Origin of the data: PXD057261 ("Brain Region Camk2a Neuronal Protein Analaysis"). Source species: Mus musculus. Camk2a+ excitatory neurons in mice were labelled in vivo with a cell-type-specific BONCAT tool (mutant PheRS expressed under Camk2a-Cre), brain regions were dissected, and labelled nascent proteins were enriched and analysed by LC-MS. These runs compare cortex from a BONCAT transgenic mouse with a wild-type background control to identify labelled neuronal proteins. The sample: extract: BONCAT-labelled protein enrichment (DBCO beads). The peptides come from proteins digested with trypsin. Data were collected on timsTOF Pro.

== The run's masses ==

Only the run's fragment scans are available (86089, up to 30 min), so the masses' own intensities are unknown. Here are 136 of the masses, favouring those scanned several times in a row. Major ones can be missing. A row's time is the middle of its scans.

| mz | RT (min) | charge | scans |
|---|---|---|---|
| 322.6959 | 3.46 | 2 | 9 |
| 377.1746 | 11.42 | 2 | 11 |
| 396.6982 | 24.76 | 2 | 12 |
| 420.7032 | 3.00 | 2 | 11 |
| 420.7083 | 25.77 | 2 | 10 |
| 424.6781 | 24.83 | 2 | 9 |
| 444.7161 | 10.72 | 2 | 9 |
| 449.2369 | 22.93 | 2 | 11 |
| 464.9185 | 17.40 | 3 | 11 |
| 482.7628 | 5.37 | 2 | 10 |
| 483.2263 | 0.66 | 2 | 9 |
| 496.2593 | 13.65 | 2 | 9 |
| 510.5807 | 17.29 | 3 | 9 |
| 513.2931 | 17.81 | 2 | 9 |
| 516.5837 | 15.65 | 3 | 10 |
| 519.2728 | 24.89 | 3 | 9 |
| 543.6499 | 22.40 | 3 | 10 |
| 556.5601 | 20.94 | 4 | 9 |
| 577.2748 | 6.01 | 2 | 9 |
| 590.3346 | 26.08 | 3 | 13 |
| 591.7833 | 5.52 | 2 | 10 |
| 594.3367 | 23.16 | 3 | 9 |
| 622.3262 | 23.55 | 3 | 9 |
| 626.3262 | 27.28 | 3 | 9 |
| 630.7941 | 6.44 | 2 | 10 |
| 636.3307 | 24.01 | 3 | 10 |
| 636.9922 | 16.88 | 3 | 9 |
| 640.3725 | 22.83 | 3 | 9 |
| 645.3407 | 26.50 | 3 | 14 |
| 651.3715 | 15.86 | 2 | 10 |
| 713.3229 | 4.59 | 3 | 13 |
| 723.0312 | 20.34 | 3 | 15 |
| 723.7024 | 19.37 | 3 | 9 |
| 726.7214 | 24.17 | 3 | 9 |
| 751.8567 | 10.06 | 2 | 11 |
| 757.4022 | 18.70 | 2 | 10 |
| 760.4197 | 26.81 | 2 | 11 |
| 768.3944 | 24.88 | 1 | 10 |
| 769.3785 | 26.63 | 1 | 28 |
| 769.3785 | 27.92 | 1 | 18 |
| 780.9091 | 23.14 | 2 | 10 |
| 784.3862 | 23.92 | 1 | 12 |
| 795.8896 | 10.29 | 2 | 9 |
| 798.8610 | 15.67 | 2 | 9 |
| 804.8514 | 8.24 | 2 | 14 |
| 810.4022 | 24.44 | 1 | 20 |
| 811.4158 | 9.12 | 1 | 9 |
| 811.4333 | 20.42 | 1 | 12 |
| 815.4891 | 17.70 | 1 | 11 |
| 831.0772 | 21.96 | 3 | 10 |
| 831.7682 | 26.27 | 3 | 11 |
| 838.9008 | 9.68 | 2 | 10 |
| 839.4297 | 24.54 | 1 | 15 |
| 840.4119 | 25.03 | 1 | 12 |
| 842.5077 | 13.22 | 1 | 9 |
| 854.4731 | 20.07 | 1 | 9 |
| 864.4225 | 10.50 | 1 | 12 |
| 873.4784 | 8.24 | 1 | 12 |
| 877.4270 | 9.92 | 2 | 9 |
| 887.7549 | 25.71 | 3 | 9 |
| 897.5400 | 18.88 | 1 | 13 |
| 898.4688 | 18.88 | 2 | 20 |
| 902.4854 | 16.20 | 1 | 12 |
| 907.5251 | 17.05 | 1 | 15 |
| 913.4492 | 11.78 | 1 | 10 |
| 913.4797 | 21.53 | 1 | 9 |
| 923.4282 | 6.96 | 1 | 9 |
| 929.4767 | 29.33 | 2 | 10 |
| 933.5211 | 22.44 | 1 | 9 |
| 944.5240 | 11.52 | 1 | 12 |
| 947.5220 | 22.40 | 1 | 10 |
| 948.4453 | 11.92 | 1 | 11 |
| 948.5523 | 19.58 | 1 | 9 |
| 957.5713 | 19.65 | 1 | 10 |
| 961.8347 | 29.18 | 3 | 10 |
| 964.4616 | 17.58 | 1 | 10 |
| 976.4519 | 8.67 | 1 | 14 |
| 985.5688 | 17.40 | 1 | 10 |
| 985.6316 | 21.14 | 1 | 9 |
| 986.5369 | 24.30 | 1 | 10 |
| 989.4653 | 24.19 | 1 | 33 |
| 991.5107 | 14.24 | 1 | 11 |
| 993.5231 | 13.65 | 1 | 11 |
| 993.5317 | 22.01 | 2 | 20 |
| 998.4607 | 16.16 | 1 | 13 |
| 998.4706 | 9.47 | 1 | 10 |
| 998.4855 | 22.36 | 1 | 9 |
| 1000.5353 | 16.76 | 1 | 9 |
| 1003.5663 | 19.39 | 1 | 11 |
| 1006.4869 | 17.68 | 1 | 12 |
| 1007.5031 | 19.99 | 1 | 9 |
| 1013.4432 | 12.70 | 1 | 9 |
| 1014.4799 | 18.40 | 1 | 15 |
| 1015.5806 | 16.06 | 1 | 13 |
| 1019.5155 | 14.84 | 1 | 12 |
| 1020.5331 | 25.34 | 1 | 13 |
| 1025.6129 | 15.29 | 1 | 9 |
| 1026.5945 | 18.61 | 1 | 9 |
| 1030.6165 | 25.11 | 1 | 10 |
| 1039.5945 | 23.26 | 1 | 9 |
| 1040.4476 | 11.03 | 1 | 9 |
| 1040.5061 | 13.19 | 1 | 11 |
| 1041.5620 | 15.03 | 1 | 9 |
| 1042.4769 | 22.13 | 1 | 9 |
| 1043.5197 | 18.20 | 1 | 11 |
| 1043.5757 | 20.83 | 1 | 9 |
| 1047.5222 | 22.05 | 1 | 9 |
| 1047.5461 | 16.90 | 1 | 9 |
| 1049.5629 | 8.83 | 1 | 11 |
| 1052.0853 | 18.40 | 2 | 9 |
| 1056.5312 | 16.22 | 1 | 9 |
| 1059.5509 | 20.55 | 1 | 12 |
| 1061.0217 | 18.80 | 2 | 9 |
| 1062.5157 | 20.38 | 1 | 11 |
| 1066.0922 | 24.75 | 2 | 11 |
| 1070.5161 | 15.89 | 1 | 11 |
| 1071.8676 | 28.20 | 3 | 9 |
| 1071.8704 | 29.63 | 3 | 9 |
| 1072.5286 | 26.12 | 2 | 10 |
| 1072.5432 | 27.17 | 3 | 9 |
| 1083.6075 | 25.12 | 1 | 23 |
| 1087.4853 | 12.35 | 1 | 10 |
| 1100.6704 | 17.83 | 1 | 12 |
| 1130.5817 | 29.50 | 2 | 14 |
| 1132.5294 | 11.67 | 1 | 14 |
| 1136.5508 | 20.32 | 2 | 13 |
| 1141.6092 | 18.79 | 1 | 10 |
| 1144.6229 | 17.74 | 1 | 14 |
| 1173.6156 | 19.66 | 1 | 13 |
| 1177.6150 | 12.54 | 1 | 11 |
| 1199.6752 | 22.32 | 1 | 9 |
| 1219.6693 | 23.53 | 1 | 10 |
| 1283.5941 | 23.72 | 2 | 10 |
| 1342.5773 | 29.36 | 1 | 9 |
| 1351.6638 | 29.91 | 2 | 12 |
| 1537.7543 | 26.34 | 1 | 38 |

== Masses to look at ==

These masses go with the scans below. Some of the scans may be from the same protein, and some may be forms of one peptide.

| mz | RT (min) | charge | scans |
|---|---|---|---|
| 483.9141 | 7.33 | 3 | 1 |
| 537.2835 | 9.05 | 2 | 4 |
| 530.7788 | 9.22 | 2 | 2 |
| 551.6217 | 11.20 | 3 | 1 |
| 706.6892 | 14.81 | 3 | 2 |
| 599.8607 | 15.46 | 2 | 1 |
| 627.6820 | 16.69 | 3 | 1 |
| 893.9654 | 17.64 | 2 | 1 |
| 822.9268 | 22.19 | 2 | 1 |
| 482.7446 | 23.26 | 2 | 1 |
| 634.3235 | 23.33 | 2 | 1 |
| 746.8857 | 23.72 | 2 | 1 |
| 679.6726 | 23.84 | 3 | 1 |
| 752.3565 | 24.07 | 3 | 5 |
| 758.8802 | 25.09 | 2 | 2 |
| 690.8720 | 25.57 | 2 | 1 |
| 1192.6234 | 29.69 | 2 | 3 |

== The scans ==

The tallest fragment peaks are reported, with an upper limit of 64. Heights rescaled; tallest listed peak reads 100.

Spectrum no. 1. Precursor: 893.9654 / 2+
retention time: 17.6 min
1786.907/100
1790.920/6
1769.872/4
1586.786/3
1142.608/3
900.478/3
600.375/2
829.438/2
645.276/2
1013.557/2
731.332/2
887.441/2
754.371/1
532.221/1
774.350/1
Proposed peptide: SLDSELEIANDPDKIK
Confidence: 0.90
Also possible: none
Source protein: Dystonin (Dst, Q91ZU6)
Fragment annotation:
532.221,b5
600.375,y5
774.350,b7
829.438,y7
887.441,b8
900.478,y8
1013.557,y9
1142.608,y10
1586.786,y14
1786.907,precursor

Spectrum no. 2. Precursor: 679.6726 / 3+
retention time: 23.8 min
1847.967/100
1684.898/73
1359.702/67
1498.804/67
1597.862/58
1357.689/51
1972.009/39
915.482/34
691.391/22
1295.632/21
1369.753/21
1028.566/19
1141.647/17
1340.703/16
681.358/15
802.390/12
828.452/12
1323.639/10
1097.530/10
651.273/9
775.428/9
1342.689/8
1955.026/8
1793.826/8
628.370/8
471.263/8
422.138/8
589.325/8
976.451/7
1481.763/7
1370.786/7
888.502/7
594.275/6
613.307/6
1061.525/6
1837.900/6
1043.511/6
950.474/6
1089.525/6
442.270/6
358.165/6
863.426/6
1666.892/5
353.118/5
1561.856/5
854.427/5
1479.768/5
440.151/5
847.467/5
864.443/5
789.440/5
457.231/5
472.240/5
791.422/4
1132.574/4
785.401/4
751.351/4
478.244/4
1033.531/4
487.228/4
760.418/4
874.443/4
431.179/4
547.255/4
Proposed peptide: (+42.01)-M(+15.99)YSVEDLLISHGYKPAR
Confidence: 0.99
Also possible: none
Source protein: Junctional cadherin 5-associated protein (Jcad, Q5DTX6)
Fragment annotation:
353.118,b2
422.138,b3-H2O
431.179,int. SVED
440.151,b3
457.231,int. VEDL
691.391,y6
828.452,y7
915.482,y8
1028.566,y9
1141.647,y10
1369.753,y12
1481.763,y13-NH3
1498.804,y13
1597.862,y14
1666.892,y15-H2O
1684.898,y15
1847.967,y16

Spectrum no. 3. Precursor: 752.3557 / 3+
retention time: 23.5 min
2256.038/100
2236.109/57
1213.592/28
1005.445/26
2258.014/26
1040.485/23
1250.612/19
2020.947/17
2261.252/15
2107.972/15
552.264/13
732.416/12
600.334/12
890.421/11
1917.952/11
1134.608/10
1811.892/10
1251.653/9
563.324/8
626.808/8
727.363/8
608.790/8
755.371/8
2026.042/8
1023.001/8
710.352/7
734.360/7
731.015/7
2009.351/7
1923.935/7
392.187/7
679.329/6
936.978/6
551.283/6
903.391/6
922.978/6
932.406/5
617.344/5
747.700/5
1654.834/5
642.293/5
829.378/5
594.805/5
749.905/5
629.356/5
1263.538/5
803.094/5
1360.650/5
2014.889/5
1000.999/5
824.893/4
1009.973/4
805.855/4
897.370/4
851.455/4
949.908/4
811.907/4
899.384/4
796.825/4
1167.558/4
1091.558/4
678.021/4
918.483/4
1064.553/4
Proposed peptide: FSDTRPWDPLNDM(+15.99)IQFEK
Confidence: 0.90
Also possible: none
Source protein: Oxysterol-binding protein-related protein 8 (Osbpl8, B9EJ86)
Fragment annotation:
551.283,y4
824.893,y13(2+)
890.421,b7
1005.445,b8
1040.485,y8
1250.612,y10
2020.947,y16
2107.972,y17

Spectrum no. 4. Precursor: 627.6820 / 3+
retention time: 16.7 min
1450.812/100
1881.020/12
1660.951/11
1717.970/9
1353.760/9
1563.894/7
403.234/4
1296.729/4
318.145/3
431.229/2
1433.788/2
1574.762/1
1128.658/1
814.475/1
Proposed peptide: YGPLPGPAASRPATVGLTR
Confidence: 0.90
Also possible: none
Source protein: Protein transport protein Sec16A (Sec16a, E9QAT4)
Fragment annotation:
318.145,b3
403.234,a4
431.229,b4
814.475,y8
1128.658,y11
1296.729,y13
1353.760,y14
1433.788,y15-NH3
1450.812,y15
1563.894,y16
1660.951,y17
1717.970,y18

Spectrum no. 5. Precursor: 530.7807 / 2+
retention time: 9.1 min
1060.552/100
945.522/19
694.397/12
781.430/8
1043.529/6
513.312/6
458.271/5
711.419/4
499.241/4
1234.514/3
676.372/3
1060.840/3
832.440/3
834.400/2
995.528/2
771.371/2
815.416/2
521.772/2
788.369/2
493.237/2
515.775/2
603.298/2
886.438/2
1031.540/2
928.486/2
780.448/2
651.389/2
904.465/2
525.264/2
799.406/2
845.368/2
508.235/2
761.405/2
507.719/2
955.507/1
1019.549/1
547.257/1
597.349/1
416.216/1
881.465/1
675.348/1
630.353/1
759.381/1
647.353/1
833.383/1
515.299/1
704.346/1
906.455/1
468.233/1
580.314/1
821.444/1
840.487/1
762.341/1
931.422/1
Proposed peptide: DFSPRPVSR
Confidence: 0.99
Also possible: none
Source protein: Junctional cadherin 5-associated protein (Jcad, Q5DTX6)
Fragment annotation:
458.271,y4
521.772,precursor-H2O(2+)
597.349,y5-NH3
694.397,y6-NH3
711.419,y6
780.448,y7-H2O
781.430,y7-NH3
799.406,b7
886.438,b8
945.522,y8
1060.552,precursor

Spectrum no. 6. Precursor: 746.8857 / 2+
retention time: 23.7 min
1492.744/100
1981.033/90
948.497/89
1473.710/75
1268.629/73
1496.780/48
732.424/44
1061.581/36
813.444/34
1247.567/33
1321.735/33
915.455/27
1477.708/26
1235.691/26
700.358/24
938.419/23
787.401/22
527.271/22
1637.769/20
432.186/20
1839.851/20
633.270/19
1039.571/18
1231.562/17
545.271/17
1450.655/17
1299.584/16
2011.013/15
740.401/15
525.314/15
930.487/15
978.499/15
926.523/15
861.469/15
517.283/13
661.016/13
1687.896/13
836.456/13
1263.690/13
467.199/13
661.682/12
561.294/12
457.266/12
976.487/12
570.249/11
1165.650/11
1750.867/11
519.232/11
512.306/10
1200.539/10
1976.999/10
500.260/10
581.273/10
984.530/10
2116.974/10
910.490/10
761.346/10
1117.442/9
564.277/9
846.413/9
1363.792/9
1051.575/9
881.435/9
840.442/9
Proposed peptide: SSAWLSEGLTSLGGK
Confidence: 0.90
Also possible: none
Source protein: Junctional cadherin 5-associated protein (Jcad, Q5DTX6)
Fragment annotation:
432.186,b4
545.271,b5
732.424,y8
761.346,b7
861.469,y9
930.487,y10-H2O
948.497,y10
1061.581,y11

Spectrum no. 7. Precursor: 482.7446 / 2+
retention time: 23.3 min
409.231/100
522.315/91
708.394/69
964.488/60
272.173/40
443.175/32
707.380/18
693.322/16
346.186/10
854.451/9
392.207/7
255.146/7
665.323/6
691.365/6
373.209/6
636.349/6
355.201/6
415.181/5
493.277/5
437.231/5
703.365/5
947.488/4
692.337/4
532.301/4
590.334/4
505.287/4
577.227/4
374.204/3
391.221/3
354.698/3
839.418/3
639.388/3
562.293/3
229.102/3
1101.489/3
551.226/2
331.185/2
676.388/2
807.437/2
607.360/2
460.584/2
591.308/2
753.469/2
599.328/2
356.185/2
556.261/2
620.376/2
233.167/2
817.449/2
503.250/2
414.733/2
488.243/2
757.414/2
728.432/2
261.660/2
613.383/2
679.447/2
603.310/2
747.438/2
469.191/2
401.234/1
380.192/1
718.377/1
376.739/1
Proposed peptide: C(+39.99)LWIHPR
Confidence: 0.75
Also possible: none
Source protein: Oxysterol-binding protein-related protein 8 (Osbpl8, B9EJ86), if the peptide is right
Fragment annotation:
229.102,a2
255.146,y2-NH3
261.660,y4(2+)
272.173,y2
346.186,y5-NH3(2+)
354.698,y5(2+)
391.221,y3-H2O
392.207,y3-NH3
409.231,y3
415.181,a3
437.231,int. WIH
443.175,b3
505.287,y4-NH3
522.315,y4
556.261,b4
665.323,a5
691.365,y5-NH3
693.322,b5
708.394,y5
964.488,precursor

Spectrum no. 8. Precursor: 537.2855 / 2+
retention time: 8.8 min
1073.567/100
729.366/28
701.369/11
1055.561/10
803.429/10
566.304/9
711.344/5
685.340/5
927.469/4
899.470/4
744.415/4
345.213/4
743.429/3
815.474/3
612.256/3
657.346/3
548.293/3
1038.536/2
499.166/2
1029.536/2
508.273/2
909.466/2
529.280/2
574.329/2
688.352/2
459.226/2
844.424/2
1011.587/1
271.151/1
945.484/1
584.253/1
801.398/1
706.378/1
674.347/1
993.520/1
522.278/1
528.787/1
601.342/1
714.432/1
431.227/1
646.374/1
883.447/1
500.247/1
Proposed peptide: NRPPTYPTK
Confidence: 0.90
Also possible: none
Source protein: Eukaryotic translation initiation factor 5 (Eif5, P59325)
Fragment annotation:
271.151,b2
345.213,y3
459.226,int. PPTY
508.273,y4
548.293,b5-H2O
566.304,b5
701.369,a6
706.378,y6
729.366,b6
803.429,y7
899.470,a8
927.469,b8
1073.567,precursor

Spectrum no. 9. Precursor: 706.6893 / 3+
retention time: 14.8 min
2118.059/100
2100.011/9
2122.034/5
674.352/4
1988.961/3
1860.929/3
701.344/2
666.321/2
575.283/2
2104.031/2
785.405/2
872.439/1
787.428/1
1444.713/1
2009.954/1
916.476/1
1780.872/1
Proposed peptide: KEEGIIDSSDKEIVAEAER
Confidence: 0.90
Also possible: none
Source protein: Eukaryotic translation initiation factor 5 (Eif5, P59325)
Fragment annotation:
575.283,y5
666.321,b12(2+)
674.352,y6
785.405,b7
787.428,y7
872.439,b8
916.476,y8
1444.713,b13
1860.929,y17
2118.059,precursor

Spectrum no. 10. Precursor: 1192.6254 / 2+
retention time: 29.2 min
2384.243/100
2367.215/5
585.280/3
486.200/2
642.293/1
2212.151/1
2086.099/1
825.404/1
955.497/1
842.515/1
Proposed peptide: NGQWVGTVLLNAC(+57.02)EIIERPSK
Confidence: 0.90
Also possible: none
Source protein: Oxysterol-binding protein-related protein 8 (Osbpl8, B9EJ86)
Fragment annotation:
486.200,b4
585.280,b5
642.293,b6
825.404,b8-NH3
842.515,y7
955.497,b9
2384.243,precursor

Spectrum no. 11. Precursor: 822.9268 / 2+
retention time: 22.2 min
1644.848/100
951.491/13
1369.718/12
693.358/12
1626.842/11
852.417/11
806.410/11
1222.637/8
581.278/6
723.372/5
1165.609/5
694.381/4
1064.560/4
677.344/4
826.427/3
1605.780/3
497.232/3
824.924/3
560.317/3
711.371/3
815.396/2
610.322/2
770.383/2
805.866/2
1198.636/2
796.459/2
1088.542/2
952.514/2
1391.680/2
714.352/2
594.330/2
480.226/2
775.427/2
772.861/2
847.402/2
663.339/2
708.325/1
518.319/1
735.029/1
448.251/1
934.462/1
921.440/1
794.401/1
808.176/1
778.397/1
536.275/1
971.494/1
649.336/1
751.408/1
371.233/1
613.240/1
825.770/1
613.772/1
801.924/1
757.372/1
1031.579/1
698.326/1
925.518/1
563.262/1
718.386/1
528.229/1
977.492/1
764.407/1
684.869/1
Proposed peptide: AGFFGTIVEYGAERK
Confidence: 0.99
Also possible: none
Source protein: DnaJ homolog subfamily C member 11 (Dnajc11, Q5U458)
Fragment annotation:
480.226,b5
560.317,y5
563.262,b6-H2O
581.278,b6
723.372,y6
775.427,b8-H2O
778.397,y14-H2O(2+)
852.417,y7
934.462,y8-NH3
951.491,y8
1064.560,y9
1165.609,y10
1222.637,y11
1369.718,y12

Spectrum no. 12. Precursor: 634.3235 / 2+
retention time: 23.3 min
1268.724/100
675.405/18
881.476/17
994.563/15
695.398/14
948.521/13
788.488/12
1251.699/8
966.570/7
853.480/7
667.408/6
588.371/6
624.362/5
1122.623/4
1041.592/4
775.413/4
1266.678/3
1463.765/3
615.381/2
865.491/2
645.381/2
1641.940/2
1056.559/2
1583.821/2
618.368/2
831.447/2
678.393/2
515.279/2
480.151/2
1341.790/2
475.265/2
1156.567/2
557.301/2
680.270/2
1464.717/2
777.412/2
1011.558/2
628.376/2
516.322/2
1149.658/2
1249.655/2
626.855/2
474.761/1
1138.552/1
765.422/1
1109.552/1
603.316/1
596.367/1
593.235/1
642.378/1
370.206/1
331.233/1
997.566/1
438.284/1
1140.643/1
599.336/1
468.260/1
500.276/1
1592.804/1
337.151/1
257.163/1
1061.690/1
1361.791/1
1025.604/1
Proposed peptide: DGFC(+57.02)LSGSILAK
Confidence: 0.90
Also possible: none
Source protein: Oxysterol-binding protein-related protein 8 (Osbpl8, B9EJ86)
Fragment annotation:
331.233,y3
474.761,y9(2+)
480.151,b4
588.371,y6
593.235,b5
675.405,y7
680.270,b6
788.488,y8
948.521,y9
Probable second peptide in the scan: ARPLWAWLQK [z=2] - b4 438.284, b5 624.362, b6 695.398, y6 831.447, b7 881.476, b8 994.563, y8 1041.592, b9 1122.623

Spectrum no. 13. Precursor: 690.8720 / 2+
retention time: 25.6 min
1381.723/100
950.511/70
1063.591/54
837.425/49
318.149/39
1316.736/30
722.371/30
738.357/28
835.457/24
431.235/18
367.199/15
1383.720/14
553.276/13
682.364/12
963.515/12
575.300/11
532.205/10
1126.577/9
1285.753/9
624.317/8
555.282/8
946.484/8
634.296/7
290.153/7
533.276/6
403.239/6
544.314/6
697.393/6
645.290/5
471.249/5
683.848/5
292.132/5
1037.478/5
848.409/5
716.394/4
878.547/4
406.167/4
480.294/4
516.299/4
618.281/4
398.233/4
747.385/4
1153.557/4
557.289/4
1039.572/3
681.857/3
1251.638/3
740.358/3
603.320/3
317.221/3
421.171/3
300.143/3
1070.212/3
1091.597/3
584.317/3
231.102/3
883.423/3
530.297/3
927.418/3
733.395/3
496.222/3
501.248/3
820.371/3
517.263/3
Proposed peptide: M(+15.99)GLIIVNAWYGK
Confidence: 0.99
Also possible: none
Source protein: DnaJ homolog subfamily C member 11 (Dnajc11, Q5U458)
Fragment annotation:
290.153,a3
300.143,b3-H2O
318.149,b3
367.199,y3
403.239,a4
431.235,b4
544.314,b5
553.276,y4
624.317,y5
681.857,precursor-H2O(2+)
682.364,precursor-NH3(2+)
738.357,y6
837.425,y7
950.511,y8
1063.591,y9

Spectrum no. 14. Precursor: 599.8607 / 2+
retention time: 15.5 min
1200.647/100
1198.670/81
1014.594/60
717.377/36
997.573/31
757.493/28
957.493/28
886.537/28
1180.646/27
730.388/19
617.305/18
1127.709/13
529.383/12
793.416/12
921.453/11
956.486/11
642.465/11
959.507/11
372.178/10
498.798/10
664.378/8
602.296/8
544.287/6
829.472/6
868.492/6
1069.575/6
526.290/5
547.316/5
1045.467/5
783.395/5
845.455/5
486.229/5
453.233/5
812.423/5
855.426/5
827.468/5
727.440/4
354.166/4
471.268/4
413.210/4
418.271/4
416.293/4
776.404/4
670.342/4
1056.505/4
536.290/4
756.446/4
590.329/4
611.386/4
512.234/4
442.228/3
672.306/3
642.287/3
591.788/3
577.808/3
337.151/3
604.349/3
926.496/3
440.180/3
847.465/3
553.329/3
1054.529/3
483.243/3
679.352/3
Proposed peptide: ALQEDILLRK
Confidence: 0.99
Also possible: none
Source protein: Dystonin (Dst, Q91ZU6)
Fragment annotation:
416.293,y3
442.228,b4
498.798,y8-H2O(2+)
529.383,y4
642.465,y5
670.342,b6
757.493,y6
886.537,y7
997.573,y8-NH3
1014.594,y8

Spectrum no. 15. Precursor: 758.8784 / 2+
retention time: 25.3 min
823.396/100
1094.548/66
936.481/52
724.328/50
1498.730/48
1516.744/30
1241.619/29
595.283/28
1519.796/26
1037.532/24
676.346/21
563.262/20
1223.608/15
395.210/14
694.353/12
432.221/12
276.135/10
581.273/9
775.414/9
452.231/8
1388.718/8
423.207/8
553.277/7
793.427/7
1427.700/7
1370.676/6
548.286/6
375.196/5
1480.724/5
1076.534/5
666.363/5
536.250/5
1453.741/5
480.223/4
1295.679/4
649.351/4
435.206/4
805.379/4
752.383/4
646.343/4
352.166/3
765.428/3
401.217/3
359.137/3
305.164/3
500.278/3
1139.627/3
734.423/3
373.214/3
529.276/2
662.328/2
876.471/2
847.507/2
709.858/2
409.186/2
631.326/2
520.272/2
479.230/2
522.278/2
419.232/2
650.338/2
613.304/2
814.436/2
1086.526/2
Relative to scan 11, this peptide measures about 128.10 Da lighter. Shared peaks include scan 11's b5 and b6. Shifted by that mass: scan 11's y5 to 432.221 (y4 here), y6 to 595.283 (y5 here), y7 to 724.328 (y6 here), y8 to 823.396 (y7 here), y9 to 936.481 (y8 here).
Proposed peptide: AGFFGTIVEYGAER
Confidence: 0.99
Also possible: none
Source protein: DnaJ homolog subfamily C member 11 (Dnajc11, Q5U458)
Fragment annotation:
276.135,b3
352.166,int. GFF
375.196,y3
395.210,a4
409.186,int. GFFG
419.232,int. FGTI
423.207,b4
432.221,y4
452.231,a5
480.223,b5
553.277,a6
563.262,b6-H2O
581.273,b6
595.283,y5
666.363,a7
676.346,b7-H2O
694.353,b7
724.328,y6
765.428,a8
775.414,b8-H2O
793.427,b8
805.379,y7-H2O
823.396,y7
936.481,y8
1037.532,y9
1076.534,y10-H2O
1094.548,y10
1223.608,y11-H2O
1241.619,y11
1370.676,y12-H2O
1427.700,y13-H2O
1516.744,precursor

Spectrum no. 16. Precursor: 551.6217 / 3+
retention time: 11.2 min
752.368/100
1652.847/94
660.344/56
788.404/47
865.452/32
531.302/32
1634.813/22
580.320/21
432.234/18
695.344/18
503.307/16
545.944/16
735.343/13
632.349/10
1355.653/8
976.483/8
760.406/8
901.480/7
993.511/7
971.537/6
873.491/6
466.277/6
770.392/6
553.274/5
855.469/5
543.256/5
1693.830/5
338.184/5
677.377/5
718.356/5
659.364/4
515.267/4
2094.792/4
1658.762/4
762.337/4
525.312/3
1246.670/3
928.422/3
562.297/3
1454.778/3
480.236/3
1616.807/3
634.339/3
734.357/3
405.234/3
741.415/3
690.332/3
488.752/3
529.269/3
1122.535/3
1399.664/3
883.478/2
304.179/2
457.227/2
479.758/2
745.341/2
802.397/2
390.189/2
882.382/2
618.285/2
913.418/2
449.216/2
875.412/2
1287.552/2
Proposed peptide: RFQVEQIGDNKYR
Confidence: 0.99
Also possible: none
Source protein: Dystonin (Dst, Q91ZU6)
Fragment annotation:
304.179,b2
338.184,y2
432.234,b3
466.277,y3
479.758,b8(2+)
488.752,y8-NH3(2+)
503.307,a4
531.302,b4
545.944,precursor-NH3(3+)
553.274,y9-NH3(2+)
580.320,y4
632.349,a5
660.344,b5
695.344,y5
734.357,y6-H2O
735.343,y6-NH3
752.368,y6
760.406,a6
770.392,b6-H2O
788.404,b6
865.452,y7
873.491,a7
883.478,b7-H2O
901.480,b7
976.483,y8-NH3
993.511,y8
1652.847,precursor

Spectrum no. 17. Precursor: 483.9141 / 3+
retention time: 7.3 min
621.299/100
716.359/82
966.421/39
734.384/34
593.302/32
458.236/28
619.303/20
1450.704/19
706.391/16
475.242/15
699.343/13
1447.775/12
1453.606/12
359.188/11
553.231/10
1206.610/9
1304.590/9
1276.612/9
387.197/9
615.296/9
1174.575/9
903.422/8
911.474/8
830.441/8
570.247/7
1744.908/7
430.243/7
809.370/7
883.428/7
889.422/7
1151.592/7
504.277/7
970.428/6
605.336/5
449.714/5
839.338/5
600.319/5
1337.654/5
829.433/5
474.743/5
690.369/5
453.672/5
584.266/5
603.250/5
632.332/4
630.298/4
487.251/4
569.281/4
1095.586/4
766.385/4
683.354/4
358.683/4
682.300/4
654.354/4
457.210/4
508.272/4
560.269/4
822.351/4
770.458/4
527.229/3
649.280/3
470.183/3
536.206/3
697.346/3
Proposed peptide: RTEAYLPDDKNK
Confidence: 0.99
Also possible: none
Source protein: Protein transport protein Sec16A (Sec16a, E9QAT4)
Fragment annotation:
358.683,y6(2+)
387.197,b3
430.243,a4
458.236,b4
487.251,y4-NH3
504.277,y4
593.302,a5
619.303,y5
621.299,b5
706.391,a6
716.359,y6
734.384,b6
829.433,y7
1174.575,y10-H2O
1276.612,y11-NH3

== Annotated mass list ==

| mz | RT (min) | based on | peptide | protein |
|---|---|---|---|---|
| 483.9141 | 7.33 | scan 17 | RTEAYLPDDKNK | Sec16a |
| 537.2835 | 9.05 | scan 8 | NRPPTYPTK | Eif5 |
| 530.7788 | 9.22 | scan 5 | DFSPRPVSR | Jcad |
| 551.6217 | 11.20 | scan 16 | RFQVEQIGDNKYR | Dst |
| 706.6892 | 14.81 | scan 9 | KEEGIIDSSDKEIVAEAER | Eif5 |
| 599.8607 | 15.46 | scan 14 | ALQEDILLRK | Dst |
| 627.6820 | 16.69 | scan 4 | YGPLPGPAASRPATVGLTR | Sec16a |
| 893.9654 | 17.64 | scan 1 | SLDSELEIANDPDKIK | Dst |
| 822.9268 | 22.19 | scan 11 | AGFFGTIVEYGAERK | Dnajc11 |
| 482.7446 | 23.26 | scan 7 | C(+39.99)LWIHPR (uncertain) | Osbpl8, if the peptide is right |
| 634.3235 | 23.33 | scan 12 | DGFC(+57.02)LSGSILAK | Osbpl8 |
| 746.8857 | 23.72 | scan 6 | SSAWLSEGLTSLGGK | Jcad |
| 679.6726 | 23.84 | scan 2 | (+42.01)-M(+15.99)YSVEDLLISHGYKPAR | Jcad |
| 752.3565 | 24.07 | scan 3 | FSDTRPWDPLNDM(+15.99)IQFEK | Osbpl8 |
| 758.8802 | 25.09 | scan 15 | AGFFGTIVEYGAER | Dnajc11 |
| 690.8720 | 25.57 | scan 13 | M(+15.99)GLIIVNAWYGK | Dnajc11 |
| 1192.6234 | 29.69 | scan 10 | NGQWVGTVLLNAC(+57.02)EIIERPSK | Osbpl8 |

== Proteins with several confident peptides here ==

- Scans 1, 14 and 16: 3 peptides of Dystonin (Dst, Q91ZU6). These scans cover residues 5477-5486, 6548-6563 and 7116-7128 of its 7393 residues.
- Scans 2, 5 and 6: 3 peptides of Junctional cadherin 5-associated protein (Jcad, Q5DTX6). These scans cover residues 1-17, 952-960 and 1260-1274 of its 1320 residues.
- Scans 3, 10 and 12: 3 peptides of Oxysterol-binding protein-related protein 8 (Osbpl8, B9EJ86). These scans cover residues 184-204, 528-539 and 745-762 of its 889 residues. Scan 7 may belong here too.
- Scans 4 and 17: 2 peptides of Protein transport protein Sec16A (Sec16a, E9QAT4). These scans cover residues 504-522 and 2138-2149 of its 2357 residues.
- Scans 8 and 9: 2 peptides of Eukaryotic translation initiation factor 5 (Eif5, P59325). These scans cover residues 47-55 and 249-267 of its 429 residues.
- Scans 11, 13 and 15: 3 peptides of DnaJ homolog subfamily C member 11 (Dnajc11, Q5U458). These scans cover residues 328-342 and 460-471 of its 559 residues.